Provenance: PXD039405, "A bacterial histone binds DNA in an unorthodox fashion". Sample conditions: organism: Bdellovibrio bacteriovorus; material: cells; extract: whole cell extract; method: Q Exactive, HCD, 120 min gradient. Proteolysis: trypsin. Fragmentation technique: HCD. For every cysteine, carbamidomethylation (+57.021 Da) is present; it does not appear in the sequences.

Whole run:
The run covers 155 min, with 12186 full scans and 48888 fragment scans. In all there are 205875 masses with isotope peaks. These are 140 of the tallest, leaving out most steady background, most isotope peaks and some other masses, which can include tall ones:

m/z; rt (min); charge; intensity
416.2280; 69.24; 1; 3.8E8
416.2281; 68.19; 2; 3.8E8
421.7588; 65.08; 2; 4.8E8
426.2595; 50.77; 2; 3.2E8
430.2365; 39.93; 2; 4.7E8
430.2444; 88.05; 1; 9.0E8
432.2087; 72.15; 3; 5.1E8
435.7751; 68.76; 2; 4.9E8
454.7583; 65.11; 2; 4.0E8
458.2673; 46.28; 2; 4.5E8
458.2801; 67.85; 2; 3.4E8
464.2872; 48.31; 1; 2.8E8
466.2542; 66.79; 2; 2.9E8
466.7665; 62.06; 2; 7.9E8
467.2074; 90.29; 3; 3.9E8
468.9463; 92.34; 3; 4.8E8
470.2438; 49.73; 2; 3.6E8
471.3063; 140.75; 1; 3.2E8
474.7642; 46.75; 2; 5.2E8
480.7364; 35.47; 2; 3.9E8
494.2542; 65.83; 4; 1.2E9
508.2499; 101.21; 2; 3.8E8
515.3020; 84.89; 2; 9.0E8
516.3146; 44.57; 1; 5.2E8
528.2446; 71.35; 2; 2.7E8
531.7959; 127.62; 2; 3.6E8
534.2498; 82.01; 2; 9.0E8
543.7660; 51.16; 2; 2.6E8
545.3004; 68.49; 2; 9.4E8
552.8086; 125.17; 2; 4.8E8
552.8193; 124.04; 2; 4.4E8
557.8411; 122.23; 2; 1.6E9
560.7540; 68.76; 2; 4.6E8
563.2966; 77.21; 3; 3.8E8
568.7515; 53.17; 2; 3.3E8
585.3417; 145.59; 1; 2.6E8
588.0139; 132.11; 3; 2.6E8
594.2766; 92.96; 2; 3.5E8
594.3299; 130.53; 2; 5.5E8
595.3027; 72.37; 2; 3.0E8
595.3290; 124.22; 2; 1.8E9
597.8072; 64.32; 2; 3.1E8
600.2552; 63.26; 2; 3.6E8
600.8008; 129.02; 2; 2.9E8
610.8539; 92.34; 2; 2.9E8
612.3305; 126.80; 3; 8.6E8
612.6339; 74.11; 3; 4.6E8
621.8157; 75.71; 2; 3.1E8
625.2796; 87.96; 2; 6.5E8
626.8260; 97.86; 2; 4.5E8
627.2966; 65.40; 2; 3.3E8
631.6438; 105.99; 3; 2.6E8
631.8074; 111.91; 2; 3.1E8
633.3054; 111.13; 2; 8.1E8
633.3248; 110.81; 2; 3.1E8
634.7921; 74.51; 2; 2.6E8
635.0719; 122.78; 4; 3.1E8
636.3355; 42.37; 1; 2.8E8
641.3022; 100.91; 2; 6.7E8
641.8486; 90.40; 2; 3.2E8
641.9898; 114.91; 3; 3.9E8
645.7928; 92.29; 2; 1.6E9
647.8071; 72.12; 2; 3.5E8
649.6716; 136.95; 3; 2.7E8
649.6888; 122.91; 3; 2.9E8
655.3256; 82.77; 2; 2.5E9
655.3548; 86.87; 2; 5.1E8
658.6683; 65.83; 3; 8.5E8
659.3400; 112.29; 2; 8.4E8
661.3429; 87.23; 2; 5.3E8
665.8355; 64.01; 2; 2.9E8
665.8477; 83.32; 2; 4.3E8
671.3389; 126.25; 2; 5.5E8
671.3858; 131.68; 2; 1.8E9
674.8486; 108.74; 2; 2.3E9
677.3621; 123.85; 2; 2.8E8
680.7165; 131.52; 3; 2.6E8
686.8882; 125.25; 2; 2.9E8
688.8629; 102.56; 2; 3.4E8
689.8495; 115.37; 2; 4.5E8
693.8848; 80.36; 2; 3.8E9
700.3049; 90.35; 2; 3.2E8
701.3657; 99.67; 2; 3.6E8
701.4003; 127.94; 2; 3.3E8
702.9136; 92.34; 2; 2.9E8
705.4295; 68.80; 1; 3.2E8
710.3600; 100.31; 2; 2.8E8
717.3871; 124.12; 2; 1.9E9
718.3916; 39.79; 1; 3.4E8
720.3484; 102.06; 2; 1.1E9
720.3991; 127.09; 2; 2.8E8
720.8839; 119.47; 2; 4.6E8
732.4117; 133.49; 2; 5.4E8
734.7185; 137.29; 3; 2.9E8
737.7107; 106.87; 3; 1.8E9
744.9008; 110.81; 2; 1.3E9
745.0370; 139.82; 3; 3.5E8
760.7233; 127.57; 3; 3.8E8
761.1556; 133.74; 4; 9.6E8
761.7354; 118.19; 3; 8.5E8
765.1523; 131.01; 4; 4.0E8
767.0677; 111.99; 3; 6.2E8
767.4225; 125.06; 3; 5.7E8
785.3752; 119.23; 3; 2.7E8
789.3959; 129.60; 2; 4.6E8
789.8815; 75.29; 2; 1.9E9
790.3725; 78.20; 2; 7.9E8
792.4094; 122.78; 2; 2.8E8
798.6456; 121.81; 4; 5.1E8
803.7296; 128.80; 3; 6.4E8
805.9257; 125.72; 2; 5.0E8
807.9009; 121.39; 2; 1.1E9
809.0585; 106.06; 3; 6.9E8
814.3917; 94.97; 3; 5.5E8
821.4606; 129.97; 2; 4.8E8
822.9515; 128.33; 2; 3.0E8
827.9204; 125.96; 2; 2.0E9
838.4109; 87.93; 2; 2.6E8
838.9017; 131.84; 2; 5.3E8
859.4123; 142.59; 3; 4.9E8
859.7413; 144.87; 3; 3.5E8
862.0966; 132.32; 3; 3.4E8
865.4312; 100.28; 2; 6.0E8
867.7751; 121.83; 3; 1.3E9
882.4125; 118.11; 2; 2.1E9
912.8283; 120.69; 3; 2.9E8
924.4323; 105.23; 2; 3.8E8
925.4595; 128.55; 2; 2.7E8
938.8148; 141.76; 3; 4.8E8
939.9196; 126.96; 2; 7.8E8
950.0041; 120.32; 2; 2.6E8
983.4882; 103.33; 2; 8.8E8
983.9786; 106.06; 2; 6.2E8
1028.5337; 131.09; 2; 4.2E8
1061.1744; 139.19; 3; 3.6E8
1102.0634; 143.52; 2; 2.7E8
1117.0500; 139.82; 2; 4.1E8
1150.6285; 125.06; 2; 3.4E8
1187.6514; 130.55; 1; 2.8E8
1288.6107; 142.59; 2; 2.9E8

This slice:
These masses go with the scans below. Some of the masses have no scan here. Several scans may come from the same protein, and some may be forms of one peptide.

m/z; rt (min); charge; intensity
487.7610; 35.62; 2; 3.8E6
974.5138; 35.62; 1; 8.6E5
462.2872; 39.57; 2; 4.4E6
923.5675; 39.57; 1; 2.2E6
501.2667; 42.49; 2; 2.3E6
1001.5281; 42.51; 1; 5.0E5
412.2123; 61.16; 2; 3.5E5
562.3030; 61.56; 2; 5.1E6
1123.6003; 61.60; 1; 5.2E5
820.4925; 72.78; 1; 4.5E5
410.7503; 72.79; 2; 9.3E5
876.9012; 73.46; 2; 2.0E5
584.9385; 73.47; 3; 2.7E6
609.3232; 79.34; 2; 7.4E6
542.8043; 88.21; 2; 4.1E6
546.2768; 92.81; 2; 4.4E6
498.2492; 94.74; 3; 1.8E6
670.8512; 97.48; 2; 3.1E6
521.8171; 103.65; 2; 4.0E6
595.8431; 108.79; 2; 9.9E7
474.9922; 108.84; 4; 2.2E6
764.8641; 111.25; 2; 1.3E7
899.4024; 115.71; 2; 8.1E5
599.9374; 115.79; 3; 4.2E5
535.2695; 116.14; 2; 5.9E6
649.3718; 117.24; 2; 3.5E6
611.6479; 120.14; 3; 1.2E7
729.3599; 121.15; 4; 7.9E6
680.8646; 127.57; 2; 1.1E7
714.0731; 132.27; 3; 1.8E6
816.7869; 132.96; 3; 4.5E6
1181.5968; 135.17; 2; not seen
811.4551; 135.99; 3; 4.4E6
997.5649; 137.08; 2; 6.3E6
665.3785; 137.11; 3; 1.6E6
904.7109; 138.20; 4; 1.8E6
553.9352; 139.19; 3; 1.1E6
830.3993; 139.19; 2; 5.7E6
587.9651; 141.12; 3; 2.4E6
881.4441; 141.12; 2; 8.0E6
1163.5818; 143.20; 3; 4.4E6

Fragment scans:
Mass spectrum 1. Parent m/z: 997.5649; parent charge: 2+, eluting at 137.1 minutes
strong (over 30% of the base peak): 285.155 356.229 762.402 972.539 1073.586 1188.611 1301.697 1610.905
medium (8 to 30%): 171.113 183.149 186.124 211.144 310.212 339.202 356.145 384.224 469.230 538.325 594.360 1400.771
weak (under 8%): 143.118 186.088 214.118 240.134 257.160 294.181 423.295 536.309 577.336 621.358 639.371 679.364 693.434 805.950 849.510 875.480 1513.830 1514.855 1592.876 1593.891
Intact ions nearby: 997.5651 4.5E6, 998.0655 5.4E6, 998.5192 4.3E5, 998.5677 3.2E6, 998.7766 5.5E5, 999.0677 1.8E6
Interpretation: VANVPLVLDTPLPEELFK
P(correct): 99%
Peak assignments:
294.181,y2
536.309,y4
762.402,y6
875.480,y7
972.539,y8
1073.586,y9
1188.611,y10
1301.697,y11
1400.771,y12
1610.905,y14
805.950,y14(2+)
171.113,b2
285.155,b3
384.224,b4
594.360,b6
693.434,b7
1592.876,y14-H2O
1593.891,y14-NH3
577.336,b6-NH3
143.118,a2
257.160,a3
356.229,a4
183.149,int(PL-CO)
186.088,int(AN)
186.124,int(NV-CO)
211.144,int(PL)
214.118,int(NV)
310.212,int(VPL)
356.145,int(PEE)
423.295,int(PLVL)
469.230,int(LPEE)
538.325,int(PLVLD)
639.371,int(PLVLDT)
679.364,int(PLPEEL)

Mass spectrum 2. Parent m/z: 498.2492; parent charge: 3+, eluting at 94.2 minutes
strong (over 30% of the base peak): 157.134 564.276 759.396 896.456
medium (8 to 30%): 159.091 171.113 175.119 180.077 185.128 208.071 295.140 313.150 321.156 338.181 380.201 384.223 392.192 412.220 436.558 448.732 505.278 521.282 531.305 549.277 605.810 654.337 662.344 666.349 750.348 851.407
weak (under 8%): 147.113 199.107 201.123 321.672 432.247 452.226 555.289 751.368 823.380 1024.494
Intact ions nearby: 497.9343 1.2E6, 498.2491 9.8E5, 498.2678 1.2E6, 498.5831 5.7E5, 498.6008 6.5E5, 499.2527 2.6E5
Interpretation: none found

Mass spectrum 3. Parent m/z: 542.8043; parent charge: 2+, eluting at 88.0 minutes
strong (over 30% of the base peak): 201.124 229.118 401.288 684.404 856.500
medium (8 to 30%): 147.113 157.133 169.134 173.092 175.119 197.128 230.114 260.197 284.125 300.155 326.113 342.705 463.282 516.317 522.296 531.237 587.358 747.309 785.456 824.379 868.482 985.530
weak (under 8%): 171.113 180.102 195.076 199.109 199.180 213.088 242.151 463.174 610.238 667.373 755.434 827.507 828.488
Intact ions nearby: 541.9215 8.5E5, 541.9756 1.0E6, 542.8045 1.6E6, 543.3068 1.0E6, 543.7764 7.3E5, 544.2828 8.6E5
Interpretation: VEATPADILR
P(correct): 99%
Peak assignments:
175.119,y1
401.288,y3
516.317,y4
587.358,y5
684.404,y6
342.705,y6(2+)
785.456,y7
856.500,y8
985.530,y9
229.118,b2
300.155,b3
667.373,y6-NH3
201.124,a2
171.113,int(TP-CO)
173.092,int(AT)
199.109,int(TP)
284.125,int(PAD)

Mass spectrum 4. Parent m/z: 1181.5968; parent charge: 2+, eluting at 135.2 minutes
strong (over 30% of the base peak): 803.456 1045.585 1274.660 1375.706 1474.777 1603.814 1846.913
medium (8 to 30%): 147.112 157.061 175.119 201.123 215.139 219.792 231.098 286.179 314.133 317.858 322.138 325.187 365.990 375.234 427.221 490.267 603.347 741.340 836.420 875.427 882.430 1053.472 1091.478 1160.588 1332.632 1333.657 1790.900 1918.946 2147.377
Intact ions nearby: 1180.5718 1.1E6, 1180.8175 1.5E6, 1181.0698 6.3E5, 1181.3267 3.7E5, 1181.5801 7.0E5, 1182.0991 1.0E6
Interpretation: TETLAGWEVTNDEISLLDTVR
P(correct): 99%
Peak assignments:
175.119,y1
375.234,y3
490.267,y4
603.347,y5
803.456,y7
1045.585,y9
1274.660,y11
1375.706,y12
1474.777,y13
1603.814,y14
1846.913,y16
231.098,b2
314.133,b3-H2O
427.221,b4-H2O
201.123,int(VT)
215.139,int(TL)

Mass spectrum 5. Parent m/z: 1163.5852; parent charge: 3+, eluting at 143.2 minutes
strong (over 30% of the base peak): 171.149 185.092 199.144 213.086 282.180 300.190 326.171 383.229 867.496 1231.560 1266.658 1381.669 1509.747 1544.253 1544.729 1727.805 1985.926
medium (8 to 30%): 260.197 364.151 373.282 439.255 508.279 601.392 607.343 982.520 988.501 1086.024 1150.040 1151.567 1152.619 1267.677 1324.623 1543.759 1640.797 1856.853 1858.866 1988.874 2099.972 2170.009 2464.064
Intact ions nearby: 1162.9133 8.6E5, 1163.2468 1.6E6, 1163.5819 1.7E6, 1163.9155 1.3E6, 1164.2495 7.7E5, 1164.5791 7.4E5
Interpretation: VVTTPDLLSVYEAIEESMGADNGLDHEVEILK selected as M+2
P(correct): 99%
Peak assignments:
260.197,y2
373.282,y3
601.392,y5
867.496,y7
982.520,y8
1152.619,y10
1266.658,y11
1381.669,y12
1509.747,y14
1640.797,y15
1727.805,y16
1856.853,y17
1985.926,y18
2170.009,y20
1150.040,y21(2+)
1231.560,y22(2+)
1324.623,y24(2+)
1543.759,y28(2+)
199.144,b2
300.190,b3
282.180,b3-H2O
383.229,b4-H2O
171.149,a2
185.092,int(PD-CO)
213.086,int(PD)
326.171,int(PDL)
364.151,int(YEA)
439.255,int(PDLL)
1544.253,y28(2+) iso1

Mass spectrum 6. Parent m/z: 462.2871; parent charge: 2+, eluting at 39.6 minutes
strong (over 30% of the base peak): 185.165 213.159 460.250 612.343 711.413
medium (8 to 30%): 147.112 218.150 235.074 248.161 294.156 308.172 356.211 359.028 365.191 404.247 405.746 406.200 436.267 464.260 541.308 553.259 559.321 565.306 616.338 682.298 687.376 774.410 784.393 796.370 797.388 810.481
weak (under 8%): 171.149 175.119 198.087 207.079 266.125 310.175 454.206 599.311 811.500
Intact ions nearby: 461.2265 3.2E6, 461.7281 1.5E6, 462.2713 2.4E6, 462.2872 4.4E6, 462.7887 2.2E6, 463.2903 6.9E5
Interpretation: IVVAHGVTK
P(correct): 99%
Peak assignments:
147.112,y1
248.161,y2
404.247,y4
541.308,y5
612.343,y6
711.413,y7
356.211,y7(2+)
810.481,y8
405.746,y8(2+)
213.159,b2
185.165,a2
266.125,int(AHG)
294.156,int(HGV)
308.172,int(VAH)
365.191,int(VAHG)

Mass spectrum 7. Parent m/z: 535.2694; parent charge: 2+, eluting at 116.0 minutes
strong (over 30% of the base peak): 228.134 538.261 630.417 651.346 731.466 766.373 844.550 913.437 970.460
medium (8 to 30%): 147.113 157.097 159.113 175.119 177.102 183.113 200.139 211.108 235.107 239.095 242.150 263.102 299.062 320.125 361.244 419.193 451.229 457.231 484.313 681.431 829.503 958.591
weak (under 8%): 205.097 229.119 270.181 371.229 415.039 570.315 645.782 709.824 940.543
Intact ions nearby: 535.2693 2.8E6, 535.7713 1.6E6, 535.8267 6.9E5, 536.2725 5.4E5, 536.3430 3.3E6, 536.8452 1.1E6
Interpretation: VGFDLSFER
P(correct): 99%
Peak assignments:
175.119,y1
451.229,y3
538.261,y4
651.346,y5
913.437,y7
970.460,y8
157.097,b2
419.193,b4
766.373,b7
177.102,int(GF-CO)
205.097,int(GF)
229.119,int(DL)
235.107,int(SF)
263.102,int(FD)
320.125,int(GFD)

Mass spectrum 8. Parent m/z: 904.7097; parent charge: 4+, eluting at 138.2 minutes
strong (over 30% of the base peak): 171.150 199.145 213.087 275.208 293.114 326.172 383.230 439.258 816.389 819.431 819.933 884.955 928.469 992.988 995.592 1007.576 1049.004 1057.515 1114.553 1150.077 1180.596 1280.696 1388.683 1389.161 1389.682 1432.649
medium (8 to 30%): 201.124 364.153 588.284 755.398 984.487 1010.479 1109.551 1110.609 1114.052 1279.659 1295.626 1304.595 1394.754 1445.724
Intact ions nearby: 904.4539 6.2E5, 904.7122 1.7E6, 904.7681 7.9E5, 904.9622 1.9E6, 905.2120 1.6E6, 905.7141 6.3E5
Interpretation: VVTTPDLLSVYEAIEESMGADNGLDHEVEILKK selected as M+1
P(correct): 90%
Peak assignments:
275.208,y2
995.592,y8
1110.609,y9
1394.754,y12
755.398,y13(2+)
819.431,y15(2+)
884.955,y16(2+)
928.469,y17(2+)
992.988,y18(2+)
1057.515,y19(2+)
1114.052,y20(2+)
1295.626,y23(2+)
1388.683,y25(2+)
199.145,b2
984.487,y18-NH3(2+)
1049.004,y19-NH3(2+)
383.230,b4-H2O
1007.576,b10-H2O
171.150,a2
201.124,int(VT)
213.087,int(PD)
293.114,int(YE)
326.172,int(PDL)
364.153,int(YEA)
439.258,int(PDLL)
819.933,y15(2+) iso1
1114.553,y20(2+) iso1

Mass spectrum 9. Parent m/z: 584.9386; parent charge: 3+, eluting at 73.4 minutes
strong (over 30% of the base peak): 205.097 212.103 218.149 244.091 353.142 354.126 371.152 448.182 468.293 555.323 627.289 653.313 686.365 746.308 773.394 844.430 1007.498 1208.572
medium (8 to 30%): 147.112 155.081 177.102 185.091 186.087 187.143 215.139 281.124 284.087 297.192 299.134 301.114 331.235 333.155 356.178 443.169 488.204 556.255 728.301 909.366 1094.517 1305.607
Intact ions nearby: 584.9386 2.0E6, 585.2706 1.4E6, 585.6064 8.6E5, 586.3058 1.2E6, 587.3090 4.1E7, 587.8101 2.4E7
Interpretation: FGQDPGGSYASMSHIAK
P(correct): 99%
Peak assignments:
147.112,y1
218.149,y2
331.235,y3
468.293,y4
555.323,y5
686.365,y6
773.394,y7
844.430,y8
1007.498,y9
1094.517,y10
1208.572,y12
1305.607,y13
653.313,y13(2+)
205.097,b2
333.155,b3
448.182,b4
746.308,b8
909.366,b9
728.301,b8-H2O
177.102,a2
155.081,int(PG)
186.087,int(GQ)
212.103,int(PGG)
244.091,int(QD)
299.134,int(PGGS)
301.114,int(GQD)
443.169,int(SMSH)

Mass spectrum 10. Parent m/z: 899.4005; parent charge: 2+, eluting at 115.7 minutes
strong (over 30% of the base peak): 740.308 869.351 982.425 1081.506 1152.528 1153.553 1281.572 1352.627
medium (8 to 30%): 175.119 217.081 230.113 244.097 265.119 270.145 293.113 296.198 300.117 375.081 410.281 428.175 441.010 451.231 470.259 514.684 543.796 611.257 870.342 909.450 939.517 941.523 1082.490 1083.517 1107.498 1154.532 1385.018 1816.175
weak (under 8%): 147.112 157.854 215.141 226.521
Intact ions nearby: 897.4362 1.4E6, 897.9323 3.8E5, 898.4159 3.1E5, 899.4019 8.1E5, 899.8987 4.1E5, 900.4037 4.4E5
Interpretation: TDTQAEAVIEECFER
P(correct): 99%
Peak assignments:
175.119,y1
451.231,y3
611.257,y4
740.308,y5
869.351,y6
982.425,y7
1081.506,y8
1152.528,y9
1281.572,y10
1352.627,y11
217.081,b2
300.117,b3-H2O
428.175,b4-H2O
230.113,int(TQ)

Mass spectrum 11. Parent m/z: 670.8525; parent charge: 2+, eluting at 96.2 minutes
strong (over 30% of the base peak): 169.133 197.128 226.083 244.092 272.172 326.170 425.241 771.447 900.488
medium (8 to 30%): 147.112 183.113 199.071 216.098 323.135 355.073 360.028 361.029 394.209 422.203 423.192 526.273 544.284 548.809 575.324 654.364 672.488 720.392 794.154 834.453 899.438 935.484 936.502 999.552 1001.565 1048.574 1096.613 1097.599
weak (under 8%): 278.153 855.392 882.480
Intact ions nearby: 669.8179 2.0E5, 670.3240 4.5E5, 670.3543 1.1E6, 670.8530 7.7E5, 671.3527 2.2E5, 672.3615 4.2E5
Interpretation: not identified

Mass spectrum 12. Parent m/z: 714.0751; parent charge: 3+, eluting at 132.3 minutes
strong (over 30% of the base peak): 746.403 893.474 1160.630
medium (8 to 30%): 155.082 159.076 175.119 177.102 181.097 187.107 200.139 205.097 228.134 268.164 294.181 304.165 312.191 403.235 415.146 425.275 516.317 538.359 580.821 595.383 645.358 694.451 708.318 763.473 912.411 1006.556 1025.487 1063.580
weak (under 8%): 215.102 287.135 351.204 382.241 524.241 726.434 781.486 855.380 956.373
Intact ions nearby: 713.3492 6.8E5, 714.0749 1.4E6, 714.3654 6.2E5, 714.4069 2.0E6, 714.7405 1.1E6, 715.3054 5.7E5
Interpretation: PTILIGVSAQPGLFTEEVIR
P(correct): 99%
Peak assignments:
175.119,y1
516.317,y4
645.358,y5
746.403,y6
893.474,y7
1006.556,y8
1063.580,y9
1160.630,y10
580.821,y10(2+)
312.191,b3
425.275,b4
538.359,b5
595.383,b6
694.451,b7
781.486,b8
181.097,b2-H2O
294.181,b3-H2O
763.473,b8-H2O
155.082,int(PG)
159.076,int(SA)
187.107,int(VS)
268.164,int(PGL)
287.135,int(SAQ)

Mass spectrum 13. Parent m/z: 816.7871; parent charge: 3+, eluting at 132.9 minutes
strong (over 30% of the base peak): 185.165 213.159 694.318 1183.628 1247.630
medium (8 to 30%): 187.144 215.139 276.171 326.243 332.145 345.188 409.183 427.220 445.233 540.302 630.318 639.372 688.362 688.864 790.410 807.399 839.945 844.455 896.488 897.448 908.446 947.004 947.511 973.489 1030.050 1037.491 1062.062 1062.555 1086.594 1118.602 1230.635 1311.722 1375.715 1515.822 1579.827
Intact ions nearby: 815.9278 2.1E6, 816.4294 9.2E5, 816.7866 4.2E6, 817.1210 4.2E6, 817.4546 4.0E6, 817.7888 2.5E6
Interpretation: VLLTETLVGFKPLETLGLDM(+15.99)SR
P(correct): 99%
Peak assignments:
409.183,y3
694.318,y6
807.399,y7
908.446,y8
1037.491,y9
1247.630,y11
1375.715,y12
688.362,y12(2+)
1579.827,y14
790.410,y14(2+)
839.945,y15(2+)
896.488,y16(2+)
947.004,y17(2+)
1062.062,y19(2+)
1118.602,y20(2+)
213.159,b2
326.243,b3
345.188,y3-CH4SO
630.318,y6-CH4SO
844.455,y8-CH4SO
973.489,y9-CH4SO
1183.628,y11-CH4SO
1311.722,y12-CH4SO
1515.822,y14-CH4SO
1030.050,y19-CH4SO(2+)
1086.594,y20-CH4SO(2+)
639.372,b6-H2O
185.165,a2
187.144,int(LT-CO)
215.139,int(LT)
276.171,int(FK)
332.145,int(TET)
688.864,y12(2+) iso1
947.511,y17(2+) iso1
1062.555,y19(2+) iso1

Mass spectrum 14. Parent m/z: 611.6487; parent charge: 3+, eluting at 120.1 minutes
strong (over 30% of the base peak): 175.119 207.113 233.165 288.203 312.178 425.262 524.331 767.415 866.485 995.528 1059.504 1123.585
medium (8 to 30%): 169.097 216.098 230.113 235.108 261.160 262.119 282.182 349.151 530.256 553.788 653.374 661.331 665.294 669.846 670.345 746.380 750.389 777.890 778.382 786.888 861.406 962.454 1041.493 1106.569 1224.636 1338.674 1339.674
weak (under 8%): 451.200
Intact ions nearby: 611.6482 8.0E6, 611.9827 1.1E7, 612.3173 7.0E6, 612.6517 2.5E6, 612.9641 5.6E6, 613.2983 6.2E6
Interpretation: LFSFNTQEVNEVLHR
P(correct): 99%
Peak assignments:
175.119,y1
312.178,y2
425.262,y3
524.331,y4
653.374,y5
767.415,y6
866.485,y7
995.528,y8
1123.585,y9
1224.636,y10
1338.674,y11
669.846,y11(2+)
786.888,y13(2+)
261.160,b2
750.389,y6-NH3
1106.569,y9-NH3
553.788,y9-NH3(2+)
661.331,y11-NH3(2+)
777.890,y13-H2O(2+)
778.382,y13-NH3(2+)
233.165,a2
207.113,int(FS-CO)
216.098,int(NT)
230.113,int(TQ)
235.108,int(FS)
262.119,int(FN)
349.151,int(SFN)
670.345,y11(2+) iso1
1339.674,y11 iso1

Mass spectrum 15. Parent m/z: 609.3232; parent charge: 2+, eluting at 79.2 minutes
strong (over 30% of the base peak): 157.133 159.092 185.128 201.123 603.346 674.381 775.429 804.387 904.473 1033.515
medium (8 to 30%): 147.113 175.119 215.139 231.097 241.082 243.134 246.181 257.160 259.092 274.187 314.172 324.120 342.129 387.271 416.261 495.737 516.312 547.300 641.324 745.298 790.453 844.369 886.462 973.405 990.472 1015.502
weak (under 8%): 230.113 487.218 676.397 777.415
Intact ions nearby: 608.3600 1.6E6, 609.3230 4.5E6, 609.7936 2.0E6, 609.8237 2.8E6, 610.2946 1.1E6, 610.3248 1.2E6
Interpretation: ALEETASEIVR
P(correct): 99%
Peak assignments:
175.119,y1
274.187,y2
387.271,y3
516.312,y4
603.346,y5
674.381,y6
775.429,y7
904.473,y8
1033.515,y9
185.128,b2
314.172,b3
257.160,y2-NH3
886.462,y8-H2O
1015.502,y9-H2O
157.133,a2
215.139,int(LE-CO)
231.097,int(ET)
241.082,int(EE-H2O)
243.134,int(LE)
259.092,int(EE)
Probable co-eluting peptide: DLWYHEEVK (2+), giving y1 147.113, y2 246.181, y5 641.324, y6 804.387, b7 973.405, y7 990.472

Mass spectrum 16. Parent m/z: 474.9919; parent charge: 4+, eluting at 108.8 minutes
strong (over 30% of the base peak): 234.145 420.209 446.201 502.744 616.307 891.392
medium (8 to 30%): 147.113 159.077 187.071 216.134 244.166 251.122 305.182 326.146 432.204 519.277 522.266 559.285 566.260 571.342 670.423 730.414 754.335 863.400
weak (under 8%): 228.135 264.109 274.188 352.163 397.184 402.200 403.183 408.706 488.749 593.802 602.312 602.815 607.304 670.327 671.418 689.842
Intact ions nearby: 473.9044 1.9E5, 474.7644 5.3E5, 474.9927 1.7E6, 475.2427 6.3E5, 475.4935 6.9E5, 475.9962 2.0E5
Interpretation: STHAELDHILNFVDASK
P(correct): 99%
Peak assignments:
147.113,y1
234.145,y2
305.182,y3
420.209,y4
519.277,y5
326.146,b3
397.184,b4
754.335,b7
891.392,b8
446.201,b8(2+)
502.744,b9(2+)
559.285,b10(2+)
616.307,b11(2+)
689.842,b12(2+)
216.134,y2-H2O
402.200,y4-H2O
403.183,y4-NH3
607.304,b11-H2O(2+)
863.400,a8
159.077,int(AS)
187.071,int(DA)
228.135,int(LN)

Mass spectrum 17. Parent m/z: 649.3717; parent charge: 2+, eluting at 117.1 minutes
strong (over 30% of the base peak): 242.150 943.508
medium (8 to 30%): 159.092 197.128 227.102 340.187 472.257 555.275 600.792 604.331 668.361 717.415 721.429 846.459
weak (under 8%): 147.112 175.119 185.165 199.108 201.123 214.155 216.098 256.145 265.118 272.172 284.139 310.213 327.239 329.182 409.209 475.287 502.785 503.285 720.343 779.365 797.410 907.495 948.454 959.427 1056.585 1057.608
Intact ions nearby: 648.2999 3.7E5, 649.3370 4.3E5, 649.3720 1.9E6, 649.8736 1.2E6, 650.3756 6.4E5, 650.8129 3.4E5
Interpretation: GALLPELSQIEK
P(correct): 99%
Peak assignments:
147.112,y1
604.331,y5
717.415,y6
846.459,y7
943.508,y8
472.257,y8(2+)
1056.585,y9
242.150,b3
214.155,a3
199.108,int(PE-CO)
201.123,int(LS)
216.098,int(SQ)
227.102,int(PE)
329.182,int(LSQ)
340.187,int(LPE)
555.275,int(PELSQ)
668.361,int(PELSQI)

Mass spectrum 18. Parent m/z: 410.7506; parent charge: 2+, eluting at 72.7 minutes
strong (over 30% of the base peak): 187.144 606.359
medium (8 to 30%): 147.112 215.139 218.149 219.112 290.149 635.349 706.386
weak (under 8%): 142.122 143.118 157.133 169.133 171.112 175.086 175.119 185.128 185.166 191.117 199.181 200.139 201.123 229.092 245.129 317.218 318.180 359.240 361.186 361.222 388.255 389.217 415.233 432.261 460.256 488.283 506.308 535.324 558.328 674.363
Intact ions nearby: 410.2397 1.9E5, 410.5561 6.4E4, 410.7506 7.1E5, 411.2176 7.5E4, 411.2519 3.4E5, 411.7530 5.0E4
Interpretation: TIAFAVAK
P(correct): 99%
Peak assignments:
147.112,y1
218.149,y2
317.218,y3
388.255,y4
535.324,y5
606.359,y6
215.139,b2
200.139,y2-H2O
201.123,y2-NH3
415.233,b4-H2O
187.144,a2
143.118,int(AV-CO)
157.133,int(IA-CO)
171.112,int(AV)
185.128,int(IA)
191.117,int(AF-CO)
219.112,int(AF)
290.149,int(AFA)
318.180,int(FAV)
389.217,int(AFAV)

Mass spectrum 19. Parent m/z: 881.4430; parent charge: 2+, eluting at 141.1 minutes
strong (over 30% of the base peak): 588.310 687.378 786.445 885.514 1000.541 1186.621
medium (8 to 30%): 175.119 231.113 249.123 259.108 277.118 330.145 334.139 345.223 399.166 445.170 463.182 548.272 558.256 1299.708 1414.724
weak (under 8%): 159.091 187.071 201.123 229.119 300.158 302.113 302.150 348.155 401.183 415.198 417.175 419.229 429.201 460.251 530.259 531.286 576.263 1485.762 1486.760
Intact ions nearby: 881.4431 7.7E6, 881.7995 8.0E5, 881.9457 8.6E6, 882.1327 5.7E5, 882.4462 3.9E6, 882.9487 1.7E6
Interpretation: EFADIWDVVVGADVAR
P(correct): 99%
Peak assignments:
175.119,y1
345.223,y3
460.251,y4
531.286,y5
588.310,y6
687.378,y7
786.445,y8
885.514,y9
1000.541,y10
1186.621,y11
1299.708,y12
1414.724,y13
1485.762,y14
277.118,b2
348.155,b3
463.182,b4
576.263,b5
259.108,b2-H2O
330.145,b3-H2O
445.170,b4-H2O
558.256,b5-H2O
249.123,a2
548.272,a5
187.071,int(AD)
201.123,int(DI-CO)
229.119,int(DI)
300.158,int(ADI)
302.113,int(WD)
334.139,int(FAD)
401.183,int(WDV)
415.198,int(DIW)
159.091,immonium W
1486.760,y14 iso1

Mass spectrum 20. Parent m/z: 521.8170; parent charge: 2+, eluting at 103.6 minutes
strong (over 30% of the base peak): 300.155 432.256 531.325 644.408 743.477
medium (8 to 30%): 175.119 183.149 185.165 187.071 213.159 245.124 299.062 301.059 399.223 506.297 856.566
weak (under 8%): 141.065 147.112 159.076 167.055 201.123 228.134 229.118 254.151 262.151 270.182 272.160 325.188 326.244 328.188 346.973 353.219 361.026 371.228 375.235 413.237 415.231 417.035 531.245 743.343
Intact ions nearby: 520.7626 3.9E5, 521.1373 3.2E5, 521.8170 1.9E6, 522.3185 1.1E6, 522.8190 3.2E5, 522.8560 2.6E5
Interpretation: ADIVLVGISR
P(correct): 99%
Peak assignments:
175.119,y1
262.151,y2
375.235,y3
432.256,y4
531.325,y5
644.408,y6
743.477,y7
856.566,y8
187.071,b2
300.155,b3
399.223,b4
245.124,y2-NH3
415.231,y4-NH3
159.076,a2
272.160,a3
371.228,a4
185.165,int(IV-CO)
201.123,int(IS)
213.159,int(IV)
229.118,int(DI)
270.182,int(LVG)
326.244,int(IVL)
328.188,int(DIV)

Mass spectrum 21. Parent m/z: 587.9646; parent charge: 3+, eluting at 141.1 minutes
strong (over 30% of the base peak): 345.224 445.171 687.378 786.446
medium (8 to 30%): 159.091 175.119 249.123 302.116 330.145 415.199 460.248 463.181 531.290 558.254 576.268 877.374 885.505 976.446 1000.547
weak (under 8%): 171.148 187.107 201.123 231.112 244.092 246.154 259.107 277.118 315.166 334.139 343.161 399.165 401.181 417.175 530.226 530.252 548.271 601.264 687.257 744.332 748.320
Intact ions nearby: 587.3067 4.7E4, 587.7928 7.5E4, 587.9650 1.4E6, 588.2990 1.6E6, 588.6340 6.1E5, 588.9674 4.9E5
Same neutral mass as scan 19, in a different charge state and at about the same time. Shared peaks include scan 19's y1, y3, y4, y5, y7, y8, y9 and y10.
Interpretation: EFADIWDVVVGADVAR
P(correct): 99%
Peak assignments:
175.119,y1
246.154,y2
345.224,y3
460.248,y4
531.290,y5
687.378,y7
786.446,y8
885.505,y9
1000.547,y10
277.118,b2
463.181,b4
576.268,b5
877.374,b7
976.446,b8
259.107,b2-H2O
330.145,b3-H2O
445.171,b4-H2O
558.254,b5-H2O
744.332,b6-H2O
249.123,a2
548.271,a5
244.092,int(GAD)
334.139,int(FAD)
343.161,int(VGAD)
401.181,int(WDV)
415.199,int(DIW)
530.226,int(DIWD)
159.091,immonium W

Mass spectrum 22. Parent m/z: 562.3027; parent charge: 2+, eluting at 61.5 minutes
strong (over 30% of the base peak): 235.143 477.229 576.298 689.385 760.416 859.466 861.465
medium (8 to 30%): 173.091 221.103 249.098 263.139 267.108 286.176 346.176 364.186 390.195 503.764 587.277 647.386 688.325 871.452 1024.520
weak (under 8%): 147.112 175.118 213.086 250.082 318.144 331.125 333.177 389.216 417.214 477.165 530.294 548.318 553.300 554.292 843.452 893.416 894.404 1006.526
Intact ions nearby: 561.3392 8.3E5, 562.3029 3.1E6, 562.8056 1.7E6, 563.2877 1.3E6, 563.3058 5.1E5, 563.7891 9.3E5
Interpretation: VYTAIVSGGEK
P(correct): 99%
Peak assignments:
147.112,y1
333.177,y3
390.195,y4
477.229,y5
576.298,y6
689.385,y7
760.416,y8
861.465,y9
1024.520,y10
263.139,b2
364.186,b3
548.318,b5
647.386,b6
843.452,y9-H2O
1006.526,y10-H2O
503.764,y10-H2O(2+)
346.176,b3-H2O
417.214,b4-H2O
530.294,b5-H2O
235.143,a2
553.300,parent-H2O(2+)
173.091,int(TA)
286.176,int(TAI)
331.125,int(SGGE)

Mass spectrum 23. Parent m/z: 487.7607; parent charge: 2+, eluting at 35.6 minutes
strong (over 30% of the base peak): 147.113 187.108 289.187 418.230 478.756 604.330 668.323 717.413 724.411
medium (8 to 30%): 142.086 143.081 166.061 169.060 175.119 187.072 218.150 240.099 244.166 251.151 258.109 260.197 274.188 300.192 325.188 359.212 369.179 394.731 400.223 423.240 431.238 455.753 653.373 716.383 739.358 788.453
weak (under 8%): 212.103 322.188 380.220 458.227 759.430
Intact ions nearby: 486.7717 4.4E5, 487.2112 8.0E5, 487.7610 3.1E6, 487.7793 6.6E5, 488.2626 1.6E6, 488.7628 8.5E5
Interpretation: EQLTNELK
P(correct): 95%
Peak assignments:
147.113,y1
260.197,y2
604.330,y5
717.413,y6
359.212,y6(2+)
423.240,y7(2+)
258.109,b2
240.099,b2-H2O
478.756,parent-H2O(2+)
458.227,int(LTNE)

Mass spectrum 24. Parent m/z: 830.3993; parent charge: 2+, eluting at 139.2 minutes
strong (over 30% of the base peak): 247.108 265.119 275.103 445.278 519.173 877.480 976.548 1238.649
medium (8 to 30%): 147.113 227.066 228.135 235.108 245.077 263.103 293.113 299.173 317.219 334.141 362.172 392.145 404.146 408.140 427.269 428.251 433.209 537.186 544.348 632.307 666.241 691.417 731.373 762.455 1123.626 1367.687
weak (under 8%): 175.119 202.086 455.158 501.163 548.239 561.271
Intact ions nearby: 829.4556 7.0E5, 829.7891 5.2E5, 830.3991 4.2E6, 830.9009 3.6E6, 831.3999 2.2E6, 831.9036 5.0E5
Interpretation: EYEDFVDAFVQAVK
P(correct): 99%
Peak assignments:
147.113,y1
317.219,y3
445.278,y4
544.348,y5
691.417,y6
762.455,y7
877.480,y8
976.548,y9
1123.626,y10
1238.649,y11
1367.687,y12
293.113,b2
537.186,b4
427.269,y4-H2O
428.251,y4-NH3
275.103,b2-H2O
404.146,b3-H2O
519.173,b4-H2O
666.241,b5-H2O
265.119,a2
227.066,int(ED-H2O)
228.135,int(VQ)
235.108,int(DF-CO)
245.077,int(ED)
263.103,int(DF)
299.173,int(VQA)
334.141,int(DAF)
362.172,int(DFV)
392.145,int(EDF)
408.140,int(YED)
433.209,int(FVDA)

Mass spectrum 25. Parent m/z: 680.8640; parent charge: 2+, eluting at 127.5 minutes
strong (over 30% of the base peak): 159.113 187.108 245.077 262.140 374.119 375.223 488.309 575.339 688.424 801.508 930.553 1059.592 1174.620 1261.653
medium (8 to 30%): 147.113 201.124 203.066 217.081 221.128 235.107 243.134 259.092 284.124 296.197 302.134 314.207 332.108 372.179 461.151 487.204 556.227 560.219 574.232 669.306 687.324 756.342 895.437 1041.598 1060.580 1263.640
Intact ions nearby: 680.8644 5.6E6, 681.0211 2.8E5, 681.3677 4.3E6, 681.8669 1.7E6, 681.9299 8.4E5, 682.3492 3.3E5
Interpretation: VSDEELLSLIDK
P(correct): 99%
Peak assignments:
147.113,y1
262.140,y2
375.223,y3
488.309,y4
575.339,y5
688.424,y6
801.508,y7
930.553,y8
1059.592,y9
1174.620,y10
1261.653,y11
187.108,b2
302.134,b3
560.219,b5
284.124,b3-H2O
159.113,a2
201.124,int(LS)
203.066,int(SD)
217.081,int(DE-CO)
243.134,int(EL)
245.077,int(DE)
259.092,int(EE)
296.197,int(LLS-H2O)
314.207,int(LLS)
332.108,int(SDE)
372.179,int(EEL)
374.119,int(DEE)
461.151,int(SDEE)
487.204,int(DEEL)

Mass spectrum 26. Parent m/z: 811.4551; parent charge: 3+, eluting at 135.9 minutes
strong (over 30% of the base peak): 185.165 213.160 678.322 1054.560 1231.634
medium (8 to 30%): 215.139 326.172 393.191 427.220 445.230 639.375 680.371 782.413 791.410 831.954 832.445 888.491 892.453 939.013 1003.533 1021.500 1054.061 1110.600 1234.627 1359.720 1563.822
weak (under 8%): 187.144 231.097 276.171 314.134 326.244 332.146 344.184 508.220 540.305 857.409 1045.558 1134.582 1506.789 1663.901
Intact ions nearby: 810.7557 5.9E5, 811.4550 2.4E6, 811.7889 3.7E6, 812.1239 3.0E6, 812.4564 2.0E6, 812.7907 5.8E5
Relative to scan 13, this peptide measures about 16.00 Da lighter. The peaks in common include scan 13's b2 and b3. Shifted by that mass: that scan's y3 to 393.191, y6 to 678.322, y7 to 791.410, y8 to 892.453, y9 to 1021.500.
Interpretation: VLLTETLVGFKPLETLGLDMSR
P(correct): 99%
Peak assignments:
393.191,y3
508.220,y4
678.322,y6
791.410,y7
892.453,y8
1021.500,y9
1134.582,y10
1231.634,y11
1359.720,y12
680.371,y12(2+)
1506.789,y13
1563.822,y14
782.413,y14(2+)
831.954,y15(2+)
888.491,y16(2+)
939.013,y17(2+)
1003.533,y18(2+)
1054.061,y19(2+)
1110.600,y20(2+)
213.160,b2
326.244,b3
639.375,b6-H2O
185.165,a2
187.144,int(LT-CO)
215.139,int(LT)
231.097,int(TE)
276.171,int(FK)
314.134,int(TET-H2O)
326.172,int(LTE-H2O)
332.146,int(TET)
344.184,int(LTE)
445.230,int(LTET)
1054.560,y19(2+) iso1

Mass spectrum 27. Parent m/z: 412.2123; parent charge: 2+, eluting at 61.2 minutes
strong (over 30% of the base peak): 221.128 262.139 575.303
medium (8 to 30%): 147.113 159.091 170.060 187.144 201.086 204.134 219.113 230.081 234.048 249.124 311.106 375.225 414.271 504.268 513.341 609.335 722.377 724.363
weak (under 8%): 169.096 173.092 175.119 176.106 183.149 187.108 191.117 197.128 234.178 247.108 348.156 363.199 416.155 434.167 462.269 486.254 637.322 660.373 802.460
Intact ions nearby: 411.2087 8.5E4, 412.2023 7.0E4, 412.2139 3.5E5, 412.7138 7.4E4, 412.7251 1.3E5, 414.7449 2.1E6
Interpretation: TFAELDK
P(correct): 99%
Peak assignments:
147.113,y1
262.139,y2
375.225,y3
504.268,y4
575.303,y5
722.377,y6
249.124,b2
486.254,y4-H2O
221.128,a2
173.092,int(AE-CO)
191.117,int(FA-CO)
201.086,int(AE)
219.113,int(FA)
348.156,int(FAE)

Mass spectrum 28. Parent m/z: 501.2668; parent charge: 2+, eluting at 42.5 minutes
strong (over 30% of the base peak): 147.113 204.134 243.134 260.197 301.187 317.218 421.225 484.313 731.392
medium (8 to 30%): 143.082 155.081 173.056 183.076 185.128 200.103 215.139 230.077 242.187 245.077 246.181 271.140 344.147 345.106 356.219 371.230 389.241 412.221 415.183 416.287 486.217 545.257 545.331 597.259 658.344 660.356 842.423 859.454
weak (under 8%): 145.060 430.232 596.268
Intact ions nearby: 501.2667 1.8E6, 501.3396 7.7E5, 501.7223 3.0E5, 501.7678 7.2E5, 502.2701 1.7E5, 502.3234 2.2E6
Interpretation: AAQADEVAVK
P(correct): 99%
Peak assignments:
147.113,y1
246.181,y2
317.218,y3
416.287,y4
545.331,y5
660.356,y6
731.392,y7
859.454,y8
430.232,y8(2+)
143.082,b2
271.140,b3
842.423,y8-NH3
421.225,y8-H2O(2+)
200.103,int(AQ)
245.077,int(DE)
344.147,int(DEV)
415.183,int(ADEV)

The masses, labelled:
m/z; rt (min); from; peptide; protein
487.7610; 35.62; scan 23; EQLTNELK; ABC-type antimicrobial peptide transporter, permease component (Q6MNW8)
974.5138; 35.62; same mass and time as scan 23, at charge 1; EQLTNELK; ABC-type antimicrobial peptide transporter, permease component (Q6MNW8)
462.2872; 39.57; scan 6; IVVAHGVTK; ABC-type antimicrobial peptide transporter, permease component (Q6MNW8)
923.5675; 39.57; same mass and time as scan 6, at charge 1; IVVAHGVTK; ABC-type antimicrobial peptide transporter, permease component (Q6MNW8)
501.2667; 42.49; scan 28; AAQADEVAVK; maeA
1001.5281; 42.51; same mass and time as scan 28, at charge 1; AAQADEVAVK; maeA
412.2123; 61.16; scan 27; TFAELDK; Bd1093
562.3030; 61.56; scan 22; VYTAIVSGGEK; Uncharacterized protein (Q6MPI2)
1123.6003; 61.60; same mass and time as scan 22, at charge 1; VYTAIVSGGEK; Uncharacterized protein (Q6MPI2)
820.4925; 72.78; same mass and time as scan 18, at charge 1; TIAFAVAK; maeA
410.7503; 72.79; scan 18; TIAFAVAK; maeA
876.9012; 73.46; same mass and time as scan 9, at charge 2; FGQDPGGSYASMSHIAK; Bd1093
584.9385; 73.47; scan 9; FGQDPGGSYASMSHIAK; Bd1093
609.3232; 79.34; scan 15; ALEETASEIVR; Bd1093
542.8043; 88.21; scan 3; VEATPADILR; maeA
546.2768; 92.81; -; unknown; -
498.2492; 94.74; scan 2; unknown; -
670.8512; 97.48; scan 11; unknown; -
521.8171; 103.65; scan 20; ADIVLVGISR; Bd1093
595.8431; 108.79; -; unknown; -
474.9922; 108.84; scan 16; STHAELDHILNFVDASK; Uncharacterized protein (Q6MPI2)
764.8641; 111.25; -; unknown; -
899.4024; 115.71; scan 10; TDTQAEAVIEECFER; Bd1093
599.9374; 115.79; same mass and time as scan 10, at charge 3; TDTQAEAVIEECFER; Bd1093
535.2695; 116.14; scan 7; VGFDLSFER; Uncharacterized protein (Q6MPI2)
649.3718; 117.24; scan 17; GALLPELSQIEK; maeA
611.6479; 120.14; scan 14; LFSFNTQEVNEVLHR; Uncharacterized protein (Q6MPI2)
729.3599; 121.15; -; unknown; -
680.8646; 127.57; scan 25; VSDEELLSLIDK; maeA
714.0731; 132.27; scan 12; PTILIGVSAQPGLFTEEVIR; maeA
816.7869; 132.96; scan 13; VLLTETLVGFKPLETLGLDM(+15.99)SR; Uncharacterized protein (Q6MPI2)
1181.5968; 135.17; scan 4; TETLAGWEVTNDEISLLDTVR; maeA
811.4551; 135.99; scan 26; VLLTETLVGFKPLETLGLDMSR; Uncharacterized protein (Q6MPI2)
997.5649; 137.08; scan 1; VANVPLVLDTPLPEELFK; Bd1093
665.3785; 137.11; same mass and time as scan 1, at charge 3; VANVPLVLDTPLPEELFK; Bd1093
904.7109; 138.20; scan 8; VVTTPDLLSVYEAIEESMGADNGLDHEVEILKK selected as M+1; Uncharacterized protein (Q6MPI2)
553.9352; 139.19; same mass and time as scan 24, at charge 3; EYEDFVDAFVQAVK; maeA
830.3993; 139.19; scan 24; EYEDFVDAFVQAVK; maeA
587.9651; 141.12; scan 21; EFADIWDVVVGADVAR; ABC-type antimicrobial peptide transporter, permease component (Q6MNW8)
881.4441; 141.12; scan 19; EFADIWDVVVGADVAR; ABC-type antimicrobial peptide transporter, permease component (Q6MNW8)
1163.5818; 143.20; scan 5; VVTTPDLLSVYEAIEESMGADNGLDHEVEILK selected as M+2; Uncharacterized protein (Q6MPI2)

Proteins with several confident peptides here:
- Scans 1, 9, 10, 15, 20 and 27: 6 peptides of Putative pyruvate, phosphate dikinase regulatory protein (Bd1093, Q6MNY2). These scans cover residues 47-61, 140-156, 173-190, 217-233 and 257-267 of its 281 residues.
- Scans 3, 4, 12, 17, 18, 24, 25 and 28: 8 peptides of NAD-dependent malic enzyme (maeA, Q6MJE4). These scans cover residues 222-235, 359-379, 383-402, 423-432, 506-517 and 521-550 of its 565 residues.
- Scans 5, 7, 8, 13, 14, 16, 22 and 26: 7 peptides of Uncharacterized protein (Bd0871, Q6MPI2). These scans cover residues 8-24, 46-60, 79-100 and 104-156 of its 171 residues.
- Scans 6, 19, 21 and 23: 3 peptides of ABC-type antimicrobial peptide transporter, permease component (Bd1112, Q6MNW8). These scans cover residues 139-154, 164-172 and 230-237 of its 421 residues.